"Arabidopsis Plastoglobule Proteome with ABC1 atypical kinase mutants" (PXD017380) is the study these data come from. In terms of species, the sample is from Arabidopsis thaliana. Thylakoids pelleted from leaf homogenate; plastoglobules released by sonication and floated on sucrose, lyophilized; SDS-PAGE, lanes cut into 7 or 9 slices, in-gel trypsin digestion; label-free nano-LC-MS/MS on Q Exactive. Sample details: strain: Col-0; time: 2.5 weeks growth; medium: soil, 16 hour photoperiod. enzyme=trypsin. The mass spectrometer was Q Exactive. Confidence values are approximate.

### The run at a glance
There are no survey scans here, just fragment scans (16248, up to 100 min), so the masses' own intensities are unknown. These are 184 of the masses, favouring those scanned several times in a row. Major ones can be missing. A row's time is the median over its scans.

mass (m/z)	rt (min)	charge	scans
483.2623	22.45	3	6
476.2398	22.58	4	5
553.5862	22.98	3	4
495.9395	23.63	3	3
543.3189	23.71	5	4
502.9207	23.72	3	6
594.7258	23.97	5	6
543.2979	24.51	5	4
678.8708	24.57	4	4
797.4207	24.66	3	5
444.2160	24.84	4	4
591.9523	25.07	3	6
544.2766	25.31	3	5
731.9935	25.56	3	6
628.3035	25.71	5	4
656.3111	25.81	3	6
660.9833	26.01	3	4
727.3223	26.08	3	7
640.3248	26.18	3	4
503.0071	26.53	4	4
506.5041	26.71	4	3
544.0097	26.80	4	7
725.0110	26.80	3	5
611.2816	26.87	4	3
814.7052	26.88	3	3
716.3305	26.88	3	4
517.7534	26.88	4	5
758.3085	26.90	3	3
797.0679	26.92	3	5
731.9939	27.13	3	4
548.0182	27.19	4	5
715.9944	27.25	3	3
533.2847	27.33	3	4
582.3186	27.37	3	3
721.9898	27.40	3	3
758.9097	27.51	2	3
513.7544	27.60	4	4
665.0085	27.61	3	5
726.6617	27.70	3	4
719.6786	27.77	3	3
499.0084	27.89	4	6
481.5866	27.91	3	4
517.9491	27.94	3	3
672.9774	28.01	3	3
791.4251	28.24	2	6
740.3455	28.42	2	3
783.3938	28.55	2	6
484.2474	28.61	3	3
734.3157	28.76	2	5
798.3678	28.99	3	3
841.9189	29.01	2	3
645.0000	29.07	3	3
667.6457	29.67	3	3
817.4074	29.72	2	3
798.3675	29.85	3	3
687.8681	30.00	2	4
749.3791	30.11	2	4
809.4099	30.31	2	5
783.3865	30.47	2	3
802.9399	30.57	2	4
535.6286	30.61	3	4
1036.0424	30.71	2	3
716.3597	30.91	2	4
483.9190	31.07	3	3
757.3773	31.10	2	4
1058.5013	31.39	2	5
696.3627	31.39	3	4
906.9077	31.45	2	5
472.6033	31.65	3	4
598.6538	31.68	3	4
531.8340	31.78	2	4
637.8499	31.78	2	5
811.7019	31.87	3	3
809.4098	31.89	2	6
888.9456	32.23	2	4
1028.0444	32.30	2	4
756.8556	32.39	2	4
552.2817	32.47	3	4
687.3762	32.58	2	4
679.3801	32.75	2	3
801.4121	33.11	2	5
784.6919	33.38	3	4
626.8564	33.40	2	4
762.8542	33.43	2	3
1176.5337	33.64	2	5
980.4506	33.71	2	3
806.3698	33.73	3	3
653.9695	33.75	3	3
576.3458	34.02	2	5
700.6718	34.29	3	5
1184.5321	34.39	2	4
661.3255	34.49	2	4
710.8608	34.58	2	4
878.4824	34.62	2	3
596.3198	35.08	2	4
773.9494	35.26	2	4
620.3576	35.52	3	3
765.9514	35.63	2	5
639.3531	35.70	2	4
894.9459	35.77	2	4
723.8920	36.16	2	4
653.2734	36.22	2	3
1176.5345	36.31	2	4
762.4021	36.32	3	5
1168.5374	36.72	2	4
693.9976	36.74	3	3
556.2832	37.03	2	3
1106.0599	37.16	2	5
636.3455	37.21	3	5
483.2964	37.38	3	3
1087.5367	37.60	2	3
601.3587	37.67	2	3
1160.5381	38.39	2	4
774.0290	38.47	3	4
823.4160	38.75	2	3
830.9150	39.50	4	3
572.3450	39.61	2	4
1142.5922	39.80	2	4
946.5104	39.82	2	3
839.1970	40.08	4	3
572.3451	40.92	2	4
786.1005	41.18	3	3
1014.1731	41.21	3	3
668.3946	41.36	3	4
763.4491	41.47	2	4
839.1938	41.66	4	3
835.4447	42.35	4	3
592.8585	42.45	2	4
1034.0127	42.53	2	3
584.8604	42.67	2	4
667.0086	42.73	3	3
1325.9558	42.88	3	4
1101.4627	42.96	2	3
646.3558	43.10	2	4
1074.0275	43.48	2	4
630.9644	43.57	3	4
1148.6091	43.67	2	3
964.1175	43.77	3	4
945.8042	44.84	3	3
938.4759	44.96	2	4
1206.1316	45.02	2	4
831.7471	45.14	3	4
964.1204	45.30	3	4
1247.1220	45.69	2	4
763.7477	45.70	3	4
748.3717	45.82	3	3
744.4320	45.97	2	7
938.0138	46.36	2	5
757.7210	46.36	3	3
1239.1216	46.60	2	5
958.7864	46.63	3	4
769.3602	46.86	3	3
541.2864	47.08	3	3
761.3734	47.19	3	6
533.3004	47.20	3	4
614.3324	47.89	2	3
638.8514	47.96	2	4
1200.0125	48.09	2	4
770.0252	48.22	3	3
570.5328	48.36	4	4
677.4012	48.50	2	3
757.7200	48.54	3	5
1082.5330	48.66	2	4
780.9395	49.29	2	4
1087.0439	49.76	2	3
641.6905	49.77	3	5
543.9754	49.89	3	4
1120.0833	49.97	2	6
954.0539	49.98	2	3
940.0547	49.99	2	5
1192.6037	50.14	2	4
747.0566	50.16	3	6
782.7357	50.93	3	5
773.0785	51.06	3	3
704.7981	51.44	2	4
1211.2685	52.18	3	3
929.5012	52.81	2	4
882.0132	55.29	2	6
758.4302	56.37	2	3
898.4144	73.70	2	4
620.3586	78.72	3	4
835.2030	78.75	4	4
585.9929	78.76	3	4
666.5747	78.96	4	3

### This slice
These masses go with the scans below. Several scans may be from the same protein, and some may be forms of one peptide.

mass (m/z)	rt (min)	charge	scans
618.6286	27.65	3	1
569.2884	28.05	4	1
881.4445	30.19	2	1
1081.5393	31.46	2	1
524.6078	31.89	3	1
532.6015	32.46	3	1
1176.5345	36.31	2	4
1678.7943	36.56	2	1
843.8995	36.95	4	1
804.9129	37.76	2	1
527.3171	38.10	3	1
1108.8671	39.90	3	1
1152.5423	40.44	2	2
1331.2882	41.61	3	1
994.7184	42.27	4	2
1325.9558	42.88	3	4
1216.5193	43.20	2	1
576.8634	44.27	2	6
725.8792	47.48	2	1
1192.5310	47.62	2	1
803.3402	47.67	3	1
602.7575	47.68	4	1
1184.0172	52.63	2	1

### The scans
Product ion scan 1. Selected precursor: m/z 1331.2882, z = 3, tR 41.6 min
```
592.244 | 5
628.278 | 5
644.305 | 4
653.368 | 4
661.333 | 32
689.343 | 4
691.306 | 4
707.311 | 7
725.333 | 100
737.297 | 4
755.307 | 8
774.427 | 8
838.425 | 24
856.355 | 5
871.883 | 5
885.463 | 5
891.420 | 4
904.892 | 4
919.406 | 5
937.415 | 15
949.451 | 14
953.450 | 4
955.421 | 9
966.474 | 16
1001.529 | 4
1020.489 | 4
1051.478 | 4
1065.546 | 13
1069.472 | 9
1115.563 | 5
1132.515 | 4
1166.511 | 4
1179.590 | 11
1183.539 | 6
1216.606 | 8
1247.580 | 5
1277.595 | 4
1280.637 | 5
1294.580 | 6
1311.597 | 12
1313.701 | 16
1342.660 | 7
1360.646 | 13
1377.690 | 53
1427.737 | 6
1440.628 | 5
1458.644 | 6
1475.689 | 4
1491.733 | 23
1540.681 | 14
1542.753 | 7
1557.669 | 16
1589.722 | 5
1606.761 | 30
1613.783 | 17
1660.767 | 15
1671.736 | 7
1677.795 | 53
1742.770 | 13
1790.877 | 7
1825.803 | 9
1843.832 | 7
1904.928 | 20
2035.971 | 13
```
Putative IDs:
1. MGGTTQYTVNNQM[Dioxidation]VNATLMNIADNPTNVQLPGM[Oxidation]YNK	0.25
2. M[Dioxidation]GGTTQYTVNNQMVNATLMNIADNPTNVQLPGM[Oxidation]YNK	0.10
Fragment ions for the leading candidate:
  628.278 y5
  725.333 y6
  838.425 y7
  966.474 y8
  1065.546 y9
  1179.590 y10
  1280.637 y11
  1377.690 y12
  689.343 y12++
  1491.733 y13
  1606.761 y14
  1677.795 y15
  1790.877 y16
  1904.928 y17
  2035.971 y18
  1557.669 b14
  1742.770 b16
  661.333 y6-CH4SO
  949.451 y8-NH3
  1427.737 y13-CH4SO
  1542.753 y14-CH4SO
  1589.722 y14-NH3
  1660.767 y15-NH3
  1825.803 b17-H2O
  653.368 int(PTNVQL)

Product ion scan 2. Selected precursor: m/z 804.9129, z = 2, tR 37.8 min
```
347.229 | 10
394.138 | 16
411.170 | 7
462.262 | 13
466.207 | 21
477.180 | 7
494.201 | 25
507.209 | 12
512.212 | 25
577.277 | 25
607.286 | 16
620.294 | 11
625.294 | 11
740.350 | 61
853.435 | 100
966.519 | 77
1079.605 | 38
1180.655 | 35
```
Putative IDs:
1. TAQVQDLPFFDTVK	0.55
Fragment ions:
  347.229 y3
  462.262 y4
  966.519 y8
  853.435 b8
  625.294 b6-H2O

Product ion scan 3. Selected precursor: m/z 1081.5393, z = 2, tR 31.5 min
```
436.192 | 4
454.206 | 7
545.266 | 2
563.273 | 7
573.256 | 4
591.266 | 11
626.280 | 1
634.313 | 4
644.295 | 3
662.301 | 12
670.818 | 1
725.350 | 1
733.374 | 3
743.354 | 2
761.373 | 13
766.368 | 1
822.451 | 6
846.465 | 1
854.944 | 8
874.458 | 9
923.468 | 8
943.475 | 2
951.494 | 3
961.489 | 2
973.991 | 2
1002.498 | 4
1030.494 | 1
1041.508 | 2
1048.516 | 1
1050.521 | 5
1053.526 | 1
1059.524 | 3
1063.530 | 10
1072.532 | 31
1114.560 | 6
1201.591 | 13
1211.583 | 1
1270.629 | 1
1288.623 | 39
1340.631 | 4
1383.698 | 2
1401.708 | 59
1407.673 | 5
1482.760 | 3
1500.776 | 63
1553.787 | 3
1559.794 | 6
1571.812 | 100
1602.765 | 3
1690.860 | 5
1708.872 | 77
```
Putative IDs:
1. GTGTHHAVLSSYEYVSQGLR	0.99
Fragment ions:
  822.451 y7
  951.494 y8
  1114.560 y9
  1201.591 y10
  1288.623 y11
  1401.708 y12
  1500.776 y13
  1571.812 y14
  1708.872 y15
  854.944 y15++
  923.468 y16++
  973.991 y17++
  1002.498 y18++
  454.206 b5
  591.266 b6
  662.301 b7
  761.373 b8
  874.458 b9
  961.489 b10
  1048.516 b11
  1211.583 b12
  1340.631 b13
  670.818 b13++
  1602.765 b15
  1383.698 y12-H2O
  1482.760 y13-H2O
  1690.860 y15-H2O
  436.192 b5-H2O
  573.256 b6-H2O
  644.295 b7-H2O
  743.354 b8-H2O
  943.475 b10-H2O
  563.273 a6
  733.374 a8
  846.465 a9
  1072.532 parent-H2O++

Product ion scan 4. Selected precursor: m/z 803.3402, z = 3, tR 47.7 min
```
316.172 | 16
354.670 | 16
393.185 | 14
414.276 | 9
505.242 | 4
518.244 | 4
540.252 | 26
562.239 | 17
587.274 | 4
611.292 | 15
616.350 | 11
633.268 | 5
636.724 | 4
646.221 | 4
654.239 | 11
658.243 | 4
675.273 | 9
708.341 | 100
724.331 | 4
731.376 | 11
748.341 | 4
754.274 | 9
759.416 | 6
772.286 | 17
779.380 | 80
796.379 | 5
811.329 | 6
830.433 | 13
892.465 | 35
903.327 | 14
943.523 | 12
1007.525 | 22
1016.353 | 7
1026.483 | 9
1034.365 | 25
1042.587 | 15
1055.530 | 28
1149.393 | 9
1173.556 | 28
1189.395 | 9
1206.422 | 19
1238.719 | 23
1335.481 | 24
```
Putative IDs:
1. QYNLDNMMDGFYIAPAFMDK + an aluminium ion in place of three protons (+23.958 Da) (site open)	0.90
Fragment ions:
  393.185 y3
  540.252 y4
  611.292 y5
  708.341 y6
  354.670 y6++
  779.380 y7
  892.465 y8
  1055.530 y9
  658.243 b5
  772.286 b6
  903.327 b7
  1034.365 b8
  1149.393 b9
  1206.422 b10
  754.274 b6-H2O
  1016.353 b8-H2O
  1189.395 b10-NH3
  1335.481 b11-H2O
  562.239 int(PAFMD)

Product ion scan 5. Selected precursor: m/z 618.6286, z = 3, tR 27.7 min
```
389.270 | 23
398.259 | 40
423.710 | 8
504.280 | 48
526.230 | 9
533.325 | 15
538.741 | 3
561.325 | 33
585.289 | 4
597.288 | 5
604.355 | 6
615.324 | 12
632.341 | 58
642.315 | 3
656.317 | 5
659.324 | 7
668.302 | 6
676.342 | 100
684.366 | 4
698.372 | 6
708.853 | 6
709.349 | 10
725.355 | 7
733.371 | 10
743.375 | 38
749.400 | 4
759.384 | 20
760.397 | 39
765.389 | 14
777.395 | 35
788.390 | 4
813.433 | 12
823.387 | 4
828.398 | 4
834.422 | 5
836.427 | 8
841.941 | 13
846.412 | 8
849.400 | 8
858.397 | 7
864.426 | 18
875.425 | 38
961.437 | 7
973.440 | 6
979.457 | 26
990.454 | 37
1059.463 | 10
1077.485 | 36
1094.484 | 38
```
Putative IDs:
1. RGLAYDTSDDQQDITR	0.99
Fragment ions:
  504.280 y4
  632.341 y5
  760.397 y6
  875.425 y7
  990.454 y8
  1077.485 y9
  849.400 y15++
  398.259 b4
  561.325 b5
  676.342 b6
  777.395 b7
  864.426 b8
  979.457 b9
  1094.484 b10
  743.375 y6-NH3
  858.397 y7-NH3
  973.440 y8-NH3
  1059.463 y9-H2O
  659.324 b6-NH3
  759.384 b7-H2O
  846.412 b8-H2O
  423.710 b8-H2O++
  961.437 b9-H2O
  538.741 b10-H2O++
  533.325 a5
  749.400 a7
  836.427 a8

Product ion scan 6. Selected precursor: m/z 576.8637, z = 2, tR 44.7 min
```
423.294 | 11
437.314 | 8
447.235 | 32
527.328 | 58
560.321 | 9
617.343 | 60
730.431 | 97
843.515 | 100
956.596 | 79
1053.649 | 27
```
Putative IDs:
1. VPLILGIWGGK	0.99
Fragment ions:
  447.235 y4
  560.321 y5
  617.343 y6
  730.431 y7
  843.515 y8
  956.596 y9
  1053.649 y10
  527.328 y10++
  423.294 b4
  437.314 int(PLIL)

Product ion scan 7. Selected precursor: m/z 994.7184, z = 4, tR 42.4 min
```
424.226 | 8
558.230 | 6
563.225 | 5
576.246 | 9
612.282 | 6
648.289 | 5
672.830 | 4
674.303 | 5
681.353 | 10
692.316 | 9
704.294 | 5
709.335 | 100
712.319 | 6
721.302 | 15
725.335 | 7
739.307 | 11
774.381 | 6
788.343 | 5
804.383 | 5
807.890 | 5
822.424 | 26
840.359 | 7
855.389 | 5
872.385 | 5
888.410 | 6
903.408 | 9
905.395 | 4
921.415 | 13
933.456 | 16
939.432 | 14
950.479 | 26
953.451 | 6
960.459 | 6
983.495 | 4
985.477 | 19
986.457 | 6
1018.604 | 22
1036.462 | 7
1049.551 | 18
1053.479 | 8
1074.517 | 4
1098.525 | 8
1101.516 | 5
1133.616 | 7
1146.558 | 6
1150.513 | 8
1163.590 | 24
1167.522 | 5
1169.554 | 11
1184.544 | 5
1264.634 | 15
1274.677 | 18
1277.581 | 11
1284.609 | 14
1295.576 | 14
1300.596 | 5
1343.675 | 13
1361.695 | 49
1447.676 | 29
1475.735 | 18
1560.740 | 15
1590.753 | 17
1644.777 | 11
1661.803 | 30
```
Putative IDs:
1. MGGTTQYTVNNQM[Oxidation]VNATLM[Oxidation]NIADNPTNVQLPGMYNK	0.99
Fragment ions:
  424.226 y3
  612.282 y5
  709.335 y6
  822.424 y7
  950.479 y8
  1049.551 y9
  1163.590 y10
  1264.634 y11
  1361.695 y12
  681.353 y12++
  1475.735 y13
  1590.753 y14
  1661.803 y15
  576.246 b6
  739.307 b7
  840.359 b8
  939.432 b9
  1053.479 b10
  1167.522 b11
  1295.576 b12
  692.316 y6-NH3
  933.456 y8-NH3
  1146.558 y10-NH3
  1343.675 y12-H2O
  672.830 y12-NH3++
  1644.777 y15-NH3
  558.230 b6-H2O
  721.302 b7-H2O
  921.415 b9-H2O
  1277.581 b12-H2O

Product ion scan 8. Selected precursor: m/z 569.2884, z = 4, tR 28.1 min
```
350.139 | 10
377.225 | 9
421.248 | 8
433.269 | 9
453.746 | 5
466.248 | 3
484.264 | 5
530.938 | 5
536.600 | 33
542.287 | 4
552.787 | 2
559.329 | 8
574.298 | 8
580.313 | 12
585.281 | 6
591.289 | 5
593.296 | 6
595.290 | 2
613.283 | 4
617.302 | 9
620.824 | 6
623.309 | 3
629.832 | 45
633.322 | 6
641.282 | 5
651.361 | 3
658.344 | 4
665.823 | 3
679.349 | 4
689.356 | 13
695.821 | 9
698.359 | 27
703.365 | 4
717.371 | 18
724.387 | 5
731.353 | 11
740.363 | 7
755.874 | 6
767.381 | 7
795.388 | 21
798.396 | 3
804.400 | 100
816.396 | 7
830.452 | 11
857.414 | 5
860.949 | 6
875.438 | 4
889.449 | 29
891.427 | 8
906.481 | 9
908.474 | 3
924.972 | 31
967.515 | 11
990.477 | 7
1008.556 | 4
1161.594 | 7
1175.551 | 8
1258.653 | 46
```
Putative IDs:
1. VYYAGLPDHPGHHLHFSQAK	0.99
Fragment ions:
  580.313 y5
  717.371 y6
  830.452 y7
  967.515 y8
  484.264 y8++
  552.787 y9++
  1161.594 y10
  1258.653 y11
  629.832 y11++
  698.359 y12++
  755.874 y13++
  804.400 y14++
  536.600 y14+++
  860.949 y15++
  574.298 y15+++
  889.449 y16++
  593.296 y16+++
  924.972 y17++
  620.824 y11-H2O++
  689.356 y12-H2O++
  795.388 y14-H2O++
  542.287 int(PGHHL)
  641.282 int(PDHPGH)
  679.349 int(PGHHLH)

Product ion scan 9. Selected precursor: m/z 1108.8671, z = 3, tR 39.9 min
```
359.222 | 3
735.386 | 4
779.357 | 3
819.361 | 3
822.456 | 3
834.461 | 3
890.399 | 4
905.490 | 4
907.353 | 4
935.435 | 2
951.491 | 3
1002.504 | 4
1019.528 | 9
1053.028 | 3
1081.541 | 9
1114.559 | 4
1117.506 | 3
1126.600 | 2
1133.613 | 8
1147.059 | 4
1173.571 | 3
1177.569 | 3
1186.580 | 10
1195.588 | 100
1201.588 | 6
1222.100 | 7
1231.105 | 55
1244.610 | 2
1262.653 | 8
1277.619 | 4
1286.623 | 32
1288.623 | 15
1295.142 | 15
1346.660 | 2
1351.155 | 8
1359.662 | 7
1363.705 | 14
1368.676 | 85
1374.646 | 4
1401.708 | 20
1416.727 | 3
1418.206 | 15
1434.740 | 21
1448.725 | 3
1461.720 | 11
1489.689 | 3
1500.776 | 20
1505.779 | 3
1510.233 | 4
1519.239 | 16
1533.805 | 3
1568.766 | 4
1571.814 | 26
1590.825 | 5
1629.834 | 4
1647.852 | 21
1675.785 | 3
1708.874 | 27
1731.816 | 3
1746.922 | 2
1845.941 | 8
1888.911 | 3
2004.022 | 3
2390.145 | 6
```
Against scan 3, the neutral mass is about 1162.52 Da heavier. Recurring here: scan 3's y9, y10, y11, y12, y13, y14, y15 and y18++.
Putative IDs:
1. GMVDSVFQAPMGTGTHHAVLSSYEYVSQGLR	0.99
Fragment ions:
  822.456 y7
  951.491 y8
  1114.559 y9
  1201.588 y10
  1288.623 y11
  1401.708 y12
  1500.776 y13
  1571.814 y14
  1708.874 y15
  1845.941 y16
  2004.022 y18
  1002.504 y18++
  1053.028 y19++
  1081.541 y20++
  1147.059 y21++
  1195.588 y22++
  1231.105 y23++
  1295.142 y24++
  1368.676 y25++
  1418.206 y26++
  1461.720 y27++
  1519.239 y28++
  1568.766 y29++
  935.435 b9
  1186.580 y22-H2O++
  1222.100 y23-H2O++
  1286.623 y24-NH3++
  1359.662 y25-H2O++
  1510.233 y28-H2O++
Probably co-isolated: SAEYM[Oxidation]THAPLGSLNSVGGVATEINAVNYVSPR (3+), giving y6 735.386, y8 905.490, y9 1019.528, b10 1117.506, b13 1374.646, b17 1731.816

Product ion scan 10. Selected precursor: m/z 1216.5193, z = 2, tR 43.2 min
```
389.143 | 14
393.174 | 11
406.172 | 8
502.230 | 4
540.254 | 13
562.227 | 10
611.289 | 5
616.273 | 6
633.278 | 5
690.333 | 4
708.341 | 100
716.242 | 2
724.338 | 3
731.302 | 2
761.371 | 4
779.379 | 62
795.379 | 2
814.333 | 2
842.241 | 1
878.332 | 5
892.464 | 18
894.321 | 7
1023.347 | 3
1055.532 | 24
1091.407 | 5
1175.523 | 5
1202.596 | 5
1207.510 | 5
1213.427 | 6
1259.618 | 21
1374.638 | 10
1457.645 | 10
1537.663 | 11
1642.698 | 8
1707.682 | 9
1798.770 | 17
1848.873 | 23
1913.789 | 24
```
Relative to scan 4, the neutral mass is about 24.03 Da heavier. The peaks in common include that scan's y3, y4, y5, y6, y7, y8 and y9.
Putative IDs:
1. QYNLDNM[Oxidation]M[Dioxidation]DGFYIAPAFMDK	0.90
Fragment ions:
  393.174 y3
  540.254 y4
  611.289 y5
  708.341 y6
  779.379 y7
  892.464 y8
  1055.532 y9
  1202.596 y10
  1259.618 y11
  1374.638 y12
  1537.663 y13
  1798.770 y15
  1913.789 y16
  406.172 b3
  690.333 y6-H2O
  761.371 y7-H2O
  389.143 b3-NH3
  502.230 b4-NH3
  616.273 b5-H2O
  731.302 b6-NH3
  878.332 b7-NH3
  1213.427 b10-NH3
  1707.682 b14-NH3
  1207.510 parent-H2O++

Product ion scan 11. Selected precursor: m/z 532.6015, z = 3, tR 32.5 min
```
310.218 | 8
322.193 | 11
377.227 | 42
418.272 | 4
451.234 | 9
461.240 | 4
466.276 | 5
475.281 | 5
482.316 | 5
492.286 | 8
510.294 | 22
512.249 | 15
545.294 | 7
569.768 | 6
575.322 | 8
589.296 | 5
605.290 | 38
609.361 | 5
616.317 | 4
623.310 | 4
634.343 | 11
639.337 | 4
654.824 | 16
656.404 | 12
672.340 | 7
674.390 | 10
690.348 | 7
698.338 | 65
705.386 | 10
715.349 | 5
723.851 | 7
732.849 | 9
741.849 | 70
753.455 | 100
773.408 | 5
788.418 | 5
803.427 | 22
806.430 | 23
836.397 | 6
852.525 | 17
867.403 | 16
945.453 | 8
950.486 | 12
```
Putative IDs:
1. LSSVADRPFGDEFR	0.99
Fragment ions:
  322.193 y2
  451.234 y3
  867.403 y7
  512.249 y8++
  569.768 y9++
  605.290 y10++
  654.824 y11++
  698.338 y12++
  741.849 y13++
  732.849 y13-H2O++

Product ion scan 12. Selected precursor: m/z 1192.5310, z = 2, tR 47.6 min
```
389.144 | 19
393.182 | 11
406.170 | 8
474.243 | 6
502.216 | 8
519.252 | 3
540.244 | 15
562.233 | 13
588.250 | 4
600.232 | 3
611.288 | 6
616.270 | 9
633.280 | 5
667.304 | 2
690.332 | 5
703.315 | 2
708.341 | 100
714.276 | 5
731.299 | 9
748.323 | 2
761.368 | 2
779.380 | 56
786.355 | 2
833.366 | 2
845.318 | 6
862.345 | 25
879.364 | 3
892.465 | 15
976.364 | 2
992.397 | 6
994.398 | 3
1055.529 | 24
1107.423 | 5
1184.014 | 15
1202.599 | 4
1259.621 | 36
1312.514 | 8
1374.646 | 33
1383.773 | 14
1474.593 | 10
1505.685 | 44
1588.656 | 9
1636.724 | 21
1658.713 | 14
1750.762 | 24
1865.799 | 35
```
Relative to scan 4, the neutral mass is about 23.95 Da lighter. Recurring here: scan 4's y3, y4, y5, y6, y7, y8 and y9. Shifted by that mass: that scan's b6 to 748.323, b7 to 879.364.
Putative IDs:
1. QYNLDNMMDGFYIAPAFMDK	0.99
Fragment ions:
  393.182 y3
  540.244 y4
  611.288 y5
  708.341 y6
  779.380 y7
  892.465 y8
  1055.529 y9
  1202.599 y10
  1259.621 y11
  1374.646 y12
  1505.685 y13
  1636.724 y14
  1750.762 y15
  1865.799 y16
  406.170 b3
  519.252 b4
  748.323 b6
  879.364 b7
  690.332 y6-H2O
  761.368 y7-H2O
  389.144 b3-NH3
  616.270 b5-H2O
  731.299 b6-NH3
  862.345 b7-NH3
  992.397 b8-H2O
  1107.423 b9-H2O
  1312.514 b11-NH3
  1474.593 b12-H2O
  1588.656 b13-NH3
  1658.713 b14-H2O
  1184.014 parent-NH3++
  562.233 int(PAFMD)

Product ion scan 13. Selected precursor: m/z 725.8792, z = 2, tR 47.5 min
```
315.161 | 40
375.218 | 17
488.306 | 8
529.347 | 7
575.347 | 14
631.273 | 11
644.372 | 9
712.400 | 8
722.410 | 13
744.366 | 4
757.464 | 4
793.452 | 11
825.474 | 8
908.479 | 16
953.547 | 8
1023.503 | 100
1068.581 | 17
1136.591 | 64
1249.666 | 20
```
Putative IDs:
1. SNLIDDAFSILDK	0.99
Fragment ions:
  375.218 y3
  488.306 y4
  575.347 y5
  722.410 y6
  793.452 y7
  908.479 y8
  1023.503 y9
  1136.591 y10
  1249.666 y11
  315.161 b3

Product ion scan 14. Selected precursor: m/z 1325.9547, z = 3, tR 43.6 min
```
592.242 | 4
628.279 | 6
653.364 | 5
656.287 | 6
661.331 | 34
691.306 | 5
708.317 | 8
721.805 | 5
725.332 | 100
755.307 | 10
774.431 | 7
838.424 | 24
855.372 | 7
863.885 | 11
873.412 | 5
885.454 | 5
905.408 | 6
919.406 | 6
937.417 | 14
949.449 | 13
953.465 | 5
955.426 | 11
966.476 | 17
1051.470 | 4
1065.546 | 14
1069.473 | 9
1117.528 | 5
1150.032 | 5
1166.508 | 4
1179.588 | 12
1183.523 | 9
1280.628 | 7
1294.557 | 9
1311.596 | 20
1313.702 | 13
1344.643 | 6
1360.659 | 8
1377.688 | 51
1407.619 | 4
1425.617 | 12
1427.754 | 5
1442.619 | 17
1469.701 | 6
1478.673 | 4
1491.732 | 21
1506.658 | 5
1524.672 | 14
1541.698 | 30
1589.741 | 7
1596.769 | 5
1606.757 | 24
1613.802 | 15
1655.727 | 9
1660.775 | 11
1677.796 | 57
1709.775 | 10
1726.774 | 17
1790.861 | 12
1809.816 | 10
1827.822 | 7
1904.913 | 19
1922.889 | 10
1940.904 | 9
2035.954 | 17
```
Putative IDs:
1. M[Oxidation]GGTTQYTVNNQMVNATLMNIADNPTNVQLPGM[Oxidation]YNK	0.99
Fragment ions:
  628.279 y5
  725.332 y6
  838.424 y7
  966.476 y8
  1065.546 y9
  1179.588 y10
  1280.628 y11
  1377.688 y12
  1491.732 y13
  1606.757 y14
  1677.796 y15
  1790.861 y16
  1904.913 y17
  2035.954 y18
  592.242 b6
  755.307 b7
  955.426 b9
  1069.473 b10
  1183.523 b11
  1442.619 b13
  1541.698 b14
  1655.727 b15
  1726.774 b16
  1827.822 b17
  1940.904 b18
  661.331 y6-CH4SO
  708.317 y6-NH3
  949.449 y8-NH3
  1360.659 y12-NH3
  1589.741 y14-NH3
  1613.802 y15-CH4SO
  1660.775 y15-NH3
  691.306 b7-CH4SO
  937.417 b9-H2O
  1051.470 b10-H2O
  1294.557 b12-NH3
  1524.672 b14-NH3
  1809.816 b17-H2O
  1922.889 b18-H2O
  653.364 int(PTNVQL)

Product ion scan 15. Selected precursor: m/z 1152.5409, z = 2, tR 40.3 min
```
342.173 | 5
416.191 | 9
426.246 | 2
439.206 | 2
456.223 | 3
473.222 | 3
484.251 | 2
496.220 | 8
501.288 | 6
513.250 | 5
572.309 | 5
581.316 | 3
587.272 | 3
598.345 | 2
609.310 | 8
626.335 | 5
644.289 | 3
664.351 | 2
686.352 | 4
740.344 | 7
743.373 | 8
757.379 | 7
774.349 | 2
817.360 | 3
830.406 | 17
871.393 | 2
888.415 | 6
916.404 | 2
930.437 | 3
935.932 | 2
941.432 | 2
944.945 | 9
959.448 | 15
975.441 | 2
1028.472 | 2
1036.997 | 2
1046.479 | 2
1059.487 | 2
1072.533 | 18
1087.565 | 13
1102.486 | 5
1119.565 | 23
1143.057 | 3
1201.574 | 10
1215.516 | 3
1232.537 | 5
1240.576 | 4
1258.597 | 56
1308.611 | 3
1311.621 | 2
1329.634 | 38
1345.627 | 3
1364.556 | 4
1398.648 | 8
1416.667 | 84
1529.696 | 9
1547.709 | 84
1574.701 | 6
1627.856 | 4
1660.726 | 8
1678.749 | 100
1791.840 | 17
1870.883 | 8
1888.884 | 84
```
Putative IDs:
1. MGINPIMMSAGELESGNAGEPAK	0.99
Fragment ions:
  572.309 y6
  686.352 y7
  743.373 y8
  830.406 y9
  959.448 y10
  1072.533 y11
  1201.574 y12
  1258.597 y13
  1329.634 y14
  1416.667 y15
  1547.709 y16
  774.349 y16++
  1678.749 y17
  1791.840 y18
  1888.884 y19
  944.945 y19++
  513.250 b5
  626.335 b6
  757.379 b7
  888.415 b8
  975.441 b9
  1046.479 b10
  1232.537 b12
  1345.627 b13
  941.432 y10-H2O
  1240.576 y13-H2O
  1311.621 y14-H2O
  1398.648 y15-H2O
  1529.696 y16-H2O
  1660.726 y17-H2O
  1870.883 y19-H2O
  935.932 y19-H2O++
  496.220 b5-NH3
  609.310 b6-NH3
  740.344 b7-NH3
  871.393 b8-NH3
  1028.472 b10-H2O
  1215.516 b12-NH3

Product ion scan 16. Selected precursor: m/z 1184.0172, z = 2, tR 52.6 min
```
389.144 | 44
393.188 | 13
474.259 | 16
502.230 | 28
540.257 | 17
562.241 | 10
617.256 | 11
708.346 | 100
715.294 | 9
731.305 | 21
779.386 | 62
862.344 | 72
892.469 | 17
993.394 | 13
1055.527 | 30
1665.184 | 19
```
Against scan 12, this peptide measures about 17.03 Da lighter. Shared peaks include scan 12's y3, y6, y7, y8 and y9. Shifted by that mass: that scan's b3 to 389.144, b4 to 502.230, b6 to 731.305, b7 to 862.344.
Putative IDs:
1. [Gln->pyro-Glu]-QYNLDNMMDGFYIAPAFMDK	0.99
Fragment ions:
  393.188 y3
  540.257 y4
  708.346 y6
  779.386 y7
  892.469 y8
  1055.527 y9
  389.144 b3
  502.230 b4
  617.256 b5
  731.305 b6
  862.344 b7
  993.394 b8
  562.241 int(PAFMD)

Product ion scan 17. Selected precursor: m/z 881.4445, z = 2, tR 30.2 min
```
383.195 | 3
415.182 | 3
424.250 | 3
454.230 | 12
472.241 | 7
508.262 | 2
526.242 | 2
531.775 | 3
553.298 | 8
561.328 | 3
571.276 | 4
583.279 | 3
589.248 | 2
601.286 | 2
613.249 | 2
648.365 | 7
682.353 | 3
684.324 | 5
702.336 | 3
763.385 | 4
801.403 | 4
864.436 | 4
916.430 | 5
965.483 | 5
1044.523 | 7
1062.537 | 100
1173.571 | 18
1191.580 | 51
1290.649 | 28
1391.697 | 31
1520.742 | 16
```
Putative IDs:
1. AAVETVEPTTDSSIVDK	0.99
Fragment ions:
  561.328 y5
  648.365 y6
  763.385 y7
  864.436 y8
  965.483 y9
  1062.537 y10
  531.775 y10++
  1191.580 y11
  1290.649 y12
  1391.697 y13
  1520.742 y14
  472.241 b5
  1044.523 y10-H2O
  1173.571 y11-H2O
  801.403 y15-H2O++
  454.230 b5-H2O
  553.298 b6-H2O
  415.182 int(PTTD)
  589.248 int(PTTDSS)

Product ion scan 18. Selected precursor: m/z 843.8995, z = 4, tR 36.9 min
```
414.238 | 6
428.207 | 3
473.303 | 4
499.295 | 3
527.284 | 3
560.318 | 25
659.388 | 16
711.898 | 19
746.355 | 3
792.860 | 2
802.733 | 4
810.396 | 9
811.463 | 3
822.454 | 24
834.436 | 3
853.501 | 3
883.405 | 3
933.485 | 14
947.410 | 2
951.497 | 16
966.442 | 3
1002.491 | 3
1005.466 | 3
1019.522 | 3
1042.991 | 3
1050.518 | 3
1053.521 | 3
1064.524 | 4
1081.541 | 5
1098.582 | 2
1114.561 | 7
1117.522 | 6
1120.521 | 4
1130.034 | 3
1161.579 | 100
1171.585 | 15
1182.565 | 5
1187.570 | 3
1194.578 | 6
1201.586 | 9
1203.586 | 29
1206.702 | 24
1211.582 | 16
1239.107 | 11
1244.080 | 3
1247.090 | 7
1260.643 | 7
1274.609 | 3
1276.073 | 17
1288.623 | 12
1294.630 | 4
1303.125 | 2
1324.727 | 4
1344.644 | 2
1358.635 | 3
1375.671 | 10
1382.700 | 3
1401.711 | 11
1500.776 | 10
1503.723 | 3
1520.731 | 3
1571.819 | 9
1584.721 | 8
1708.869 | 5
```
Against scan 9, this peptide measures about 47.99 Da heavier. The peaks in common include scan 9's y9, y10, y11, y12, y13, y14, y15 and y20++.
Putative IDs:
1. GM[Dioxidation]VDSVFQAPM[Oxidation]GTGTHHAVLSSYEYVSQGLR	0.70
2. GM[Dioxidation]VDSVFQAP[Oxidation]MGTGTHHAVLSSYEYVSQGLR	0.10
Fragment ions for the leading candidate:
  560.318 y5
  659.388 y6
  822.454 y7
  951.497 y8
  1114.561 y9
  1201.586 y10
  1288.623 y11
  1401.711 y12
  1500.776 y13
  1571.819 y14
  1708.869 y15
  1081.541 y20++
  1203.586 y22++
  802.733 y22+++
  1239.107 y23++
  1303.125 y24++
  1042.991 b20++
  1276.073 b24++
  933.485 y8-H2O
  1171.585 y22-CH4SO++
  1194.578 y22-H2O++
  1294.630 y24-NH3++

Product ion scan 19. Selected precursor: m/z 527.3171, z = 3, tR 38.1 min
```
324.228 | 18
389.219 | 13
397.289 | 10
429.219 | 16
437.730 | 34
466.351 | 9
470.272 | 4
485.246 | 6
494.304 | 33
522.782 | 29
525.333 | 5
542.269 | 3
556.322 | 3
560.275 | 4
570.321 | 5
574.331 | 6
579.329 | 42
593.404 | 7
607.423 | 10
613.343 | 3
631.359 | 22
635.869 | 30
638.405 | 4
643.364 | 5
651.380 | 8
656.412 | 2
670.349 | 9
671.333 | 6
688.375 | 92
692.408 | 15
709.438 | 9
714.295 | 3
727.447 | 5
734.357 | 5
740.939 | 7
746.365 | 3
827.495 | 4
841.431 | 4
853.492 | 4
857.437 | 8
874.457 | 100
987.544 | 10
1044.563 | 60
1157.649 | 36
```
Compared with scan 6, this peptide measures about 427.22 Da heavier. Moved by the same mass, divided by the ion's charge: that scan's y4 to 874.457 (y8 here), y5 to 987.544 (y9 here), y6 to 1044.563 (y10 here), y7 to 1157.649 (y11 here), y10++ to 740.939 (y14++ here).
Putative IDs:
1. VPLILGIWGGK[Carbamidomethyl]GQGK	0.70
Fragment ions:
  389.219 y4
  574.331 y5
  631.359 y6
  688.375 y7
  874.457 y8
  437.730 y8++
  987.544 y9
  1044.563 y10
  522.782 y10++
  1157.649 y11
  579.329 y11++
  635.869 y12++
  692.408 y13++
  740.939 y14++
  593.404 b6
  857.437 y8-NH3
  429.219 y8-NH3++
  324.228 int(PLI)
  607.423 int(PLILGI)

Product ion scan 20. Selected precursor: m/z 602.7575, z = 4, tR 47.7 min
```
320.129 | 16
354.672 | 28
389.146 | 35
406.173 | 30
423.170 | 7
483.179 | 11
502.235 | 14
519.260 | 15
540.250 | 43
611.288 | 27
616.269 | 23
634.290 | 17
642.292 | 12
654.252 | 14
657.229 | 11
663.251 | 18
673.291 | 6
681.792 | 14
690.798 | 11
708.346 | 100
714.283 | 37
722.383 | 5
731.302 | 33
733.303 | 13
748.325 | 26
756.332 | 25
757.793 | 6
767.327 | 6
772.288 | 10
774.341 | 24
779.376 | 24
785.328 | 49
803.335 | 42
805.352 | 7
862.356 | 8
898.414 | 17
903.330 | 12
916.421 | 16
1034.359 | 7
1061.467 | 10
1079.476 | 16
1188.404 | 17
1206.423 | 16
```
Same neutral mass as scan 4, in a different charge state and at about the same time. Shared peaks include scan 4's b7, b8, b10, y4, y5, y6, y6++ and y7.
Putative IDs:
1. QYNLDNMMDGFYIAPAFMDK with an aluminium ion in place of three protons (+23.958 Da); the site is not settled	0.90
Fragment ions:
  540.250 y4
  611.288 y5
  708.346 y6
  354.672 y6++
  779.376 y7
  406.173 b3
  519.260 b4
  772.288 b6
  903.330 b7
  1034.359 b8
  1206.423 b10
  389.146 b3-NH3
  502.235 b4-NH3
  1188.404 b10-H2O
  803.335 parent+++

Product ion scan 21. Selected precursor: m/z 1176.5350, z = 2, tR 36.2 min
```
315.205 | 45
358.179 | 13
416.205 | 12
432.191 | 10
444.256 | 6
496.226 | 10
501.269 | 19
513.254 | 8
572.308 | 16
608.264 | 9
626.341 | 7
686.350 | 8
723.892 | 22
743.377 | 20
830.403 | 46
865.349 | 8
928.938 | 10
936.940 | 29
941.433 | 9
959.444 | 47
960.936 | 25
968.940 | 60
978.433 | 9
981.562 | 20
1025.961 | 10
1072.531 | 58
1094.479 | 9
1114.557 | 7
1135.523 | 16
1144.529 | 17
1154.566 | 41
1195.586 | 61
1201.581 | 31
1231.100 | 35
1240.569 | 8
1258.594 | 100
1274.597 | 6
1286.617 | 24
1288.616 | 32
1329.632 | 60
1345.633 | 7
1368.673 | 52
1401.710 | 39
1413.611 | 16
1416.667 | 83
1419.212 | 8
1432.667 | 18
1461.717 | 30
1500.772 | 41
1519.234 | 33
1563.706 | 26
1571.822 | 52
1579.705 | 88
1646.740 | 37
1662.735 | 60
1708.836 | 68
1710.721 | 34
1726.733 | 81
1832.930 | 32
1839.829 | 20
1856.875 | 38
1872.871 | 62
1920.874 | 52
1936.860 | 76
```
Compared with scan 15, this peptide measures about 47.99 Da heavier. Shared peaks include that scan's y8, y9, y10, y11, y12, y13, y14 and y15. Shifted by that mass, divided by the ion's charge: scan 15's b10 to 1094.479, y17 to 1726.733, y18 to 1839.829, y19 to 1936.860, y19++ to 968.940.
Putative IDs:
1. MGINPIM[Oxidation]M[Dioxidation]SAGELESGNAGEPAK	0.90
Fragment ions:
  315.205 y3
  501.269 y5
  572.308 y6
  686.350 y7
  743.377 y8
  830.403 y9
  959.444 y10
  1072.531 y11
  1201.581 y12
  1258.594 y13
  1329.632 y14
  1416.667 y15
  1579.705 y16
  1726.733 y17
  1839.829 y18
  1936.860 y19
  968.940 y19++
  1025.961 y20++
  513.254 b5
  626.341 b6
  1094.479 b10
  941.433 y10-H2O
  1240.569 y13-H2O
  1662.735 y17-CH4SO
  1872.871 y19-CH4SO
  936.940 y19-CH4SO++
  496.226 b5-NH3
  1144.529 parent-CH4SO++
  358.179 int(PIM[Oxidation])

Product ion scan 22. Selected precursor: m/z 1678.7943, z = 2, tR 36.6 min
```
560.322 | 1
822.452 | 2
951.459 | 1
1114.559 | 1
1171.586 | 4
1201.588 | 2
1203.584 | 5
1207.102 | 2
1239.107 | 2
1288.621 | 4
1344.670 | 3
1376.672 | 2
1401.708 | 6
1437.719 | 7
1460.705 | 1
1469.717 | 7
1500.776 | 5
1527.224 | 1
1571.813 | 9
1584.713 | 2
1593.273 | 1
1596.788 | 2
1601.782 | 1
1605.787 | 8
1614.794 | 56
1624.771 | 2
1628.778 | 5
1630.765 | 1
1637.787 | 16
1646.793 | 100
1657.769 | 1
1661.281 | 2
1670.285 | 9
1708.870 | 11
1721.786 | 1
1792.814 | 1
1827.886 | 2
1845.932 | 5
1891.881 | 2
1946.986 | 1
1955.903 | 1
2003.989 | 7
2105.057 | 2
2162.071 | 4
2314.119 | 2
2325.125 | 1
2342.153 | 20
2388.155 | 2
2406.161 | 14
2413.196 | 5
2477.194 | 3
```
Compared with scan 9, the neutral mass is about 31.99 Da heavier. The peaks in common include that scan's y10, y11, y12, y13, y14, y15, y16 and y18.
Putative IDs:
1. GM[Oxidation]VDSVFQAPM[Oxidation]GTGTHHAVLSSYEYVSQGLR	0.99
Fragment ions:
  560.322 y5
  822.452 y7
  1114.559 y9
  1201.588 y10
  1288.621 y11
  1401.708 y12
  1500.776 y13
  1571.813 y14
  1708.870 y15
  1845.932 y16
  1946.986 y17
  2003.989 y18
  2105.057 y19
  2162.071 y20
  2406.161 y22
  1203.584 y22++
  2477.194 y23
  1239.107 y23++
  1376.672 y25++
  1469.717 y27++
  1527.224 y28++
  2342.153 y22-CH4SO
  2388.155 y22-H2O
  1171.586 y22-CH4SO++
  2413.196 y23-CH4SO
  1207.102 y23-CH4SO++
  1344.670 y25-CH4SO++
  1437.719 y27-CH4SO++
  1460.705 y27-H2O++
  1584.713 b16-CH4SO
  1721.786 b17-CH4SO
  1792.814 b18-CH4SO
  1891.881 b19-CH4SO
  1646.793 parent-CH4SO++
  1670.285 parent-NH3++

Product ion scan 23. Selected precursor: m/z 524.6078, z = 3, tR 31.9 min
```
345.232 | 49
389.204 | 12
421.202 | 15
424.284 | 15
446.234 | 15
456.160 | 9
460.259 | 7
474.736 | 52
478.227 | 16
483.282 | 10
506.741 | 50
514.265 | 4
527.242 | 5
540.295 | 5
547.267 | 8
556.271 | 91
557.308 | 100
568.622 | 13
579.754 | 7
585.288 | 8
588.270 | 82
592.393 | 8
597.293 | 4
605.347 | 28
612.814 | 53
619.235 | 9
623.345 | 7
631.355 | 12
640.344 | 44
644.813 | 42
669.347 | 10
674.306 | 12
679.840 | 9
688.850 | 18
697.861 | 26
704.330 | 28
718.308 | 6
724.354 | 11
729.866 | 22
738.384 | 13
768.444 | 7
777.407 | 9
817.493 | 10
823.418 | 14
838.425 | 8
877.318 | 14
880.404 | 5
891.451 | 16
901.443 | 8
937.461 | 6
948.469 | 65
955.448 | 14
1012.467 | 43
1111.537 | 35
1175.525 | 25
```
Putative IDs:
1. IGILYGGGHM[Oxidation]PDLGR	0.99
Fragment ions:
  460.259 y4
  557.308 y5
  421.202 y7++
  955.448 y9
  478.227 y9++
  1012.467 y10
  506.741 y10++
  1175.525 y11
  588.270 y11++
  644.813 y12++
  729.866 y14++
  640.344 y6-CH4SO
  777.407 y7-CH4SO
  389.204 y7-CH4SO++
  891.451 y9-CH4SO
  948.469 y10-CH4SO
  474.736 y10-CH4SO++
  1111.537 y11-CH4SO
  556.271 y11-CH4SO++
  579.754 y11-NH3++
  612.814 y12-CH4SO++

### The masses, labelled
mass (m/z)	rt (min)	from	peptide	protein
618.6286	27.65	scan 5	RGLAYDTSDDQQDITR	RCA
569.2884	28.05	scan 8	VYYAGLPDHPGHHLHFSQAK	At3g57050
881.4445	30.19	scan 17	AAVETVEPTTDSSIVDK	TKL-1
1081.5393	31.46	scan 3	GTGTHHAVLSSYEYVSQGLR	RCA
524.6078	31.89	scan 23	IGILYGGGHM[Oxidation]PDLGR	Aspartate aminotransferase (A0A7G2FAU0)
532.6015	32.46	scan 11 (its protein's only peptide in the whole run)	LSSVADRPFGDEFR	MSG15.11 (rests on one peptide)
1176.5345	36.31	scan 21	MGINPIM[Oxidation]M[Dioxidation]SAGELESGNAGEPAK	RCA
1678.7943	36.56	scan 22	GM[Oxidation]VDSVFQAPM[Oxidation]GTGTHHAVLSSYEYVSQGLR	RCA
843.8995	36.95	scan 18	GM[Dioxidation]VDSVFQAPM[Oxidation]GTGTHHAVLSSYEYVSQGLR (uncertain)	RCA, if the peptide is right
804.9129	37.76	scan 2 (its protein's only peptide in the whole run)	TAQVQDLPFFDTVK (uncertain)	GLDP2, if the peptide is right (rests on one peptide)
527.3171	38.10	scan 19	VPLILGIWGGK[Carbamidomethyl]GQGK (uncertain)	RCA, if the peptide is right
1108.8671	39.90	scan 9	GMVDSVFQAPMGTGTHHAVLSSYEYVSQGLR	RCA
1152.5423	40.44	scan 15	MGINPIMMSAGELESGNAGEPAK	RCA
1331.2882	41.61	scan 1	MGGTTQYTVNNQM[Dioxidation]VNATLMNIADNPTNVQLPGM[Oxidation]YNK (only a guess)	RCA, if the peptide is right
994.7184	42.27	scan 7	MGGTTQYTVNNQM[Oxidation]VNATLM[Oxidation]NIADNPTNVQLPGMYNK	RCA
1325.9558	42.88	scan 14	M[Oxidation]GGTTQYTVNNQMVNATLMNIADNPTNVQLPGM[Oxidation]YNK	RCA
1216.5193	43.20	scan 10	QYNLDNM[Oxidation]M[Dioxidation]DGFYIAPAFMDK	RCA
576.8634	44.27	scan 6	VPLILGIWGGK	RCA
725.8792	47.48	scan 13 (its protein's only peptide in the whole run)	SNLIDDAFSILDK	EMB2750 (rests on one peptide)
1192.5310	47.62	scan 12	QYNLDNMMDGFYIAPAFMDK	RCA
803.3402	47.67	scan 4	QYNLDNMMDGFYIAPAFMDK with an aluminium ion in place of three protons (+23.958 Da); the site is not settled	RCA
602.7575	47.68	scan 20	QYNLDNMMDGFYIAPAFMDK plus an aluminium ion in place of three protons (+23.958 Da), site not determined	RCA
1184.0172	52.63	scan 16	[Gln->pyro-Glu]-QYNLDNMMDGFYIAPAFMDK	RCA

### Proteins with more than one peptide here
- Scans 3, 4, 5, 6, 7, 9, 10, 12, 14, 15, 16, 20, 21 and 22: 7 peptides of Ribulose bisphosphate carboxylase/oxygenase activase, chloroplastic (RCA, P10896). These scans cover residues 72-87, 90-140, 157-167, 182-204 and 237-272 of its 474 residues. Scans 1, 18 and 19 may belong here too.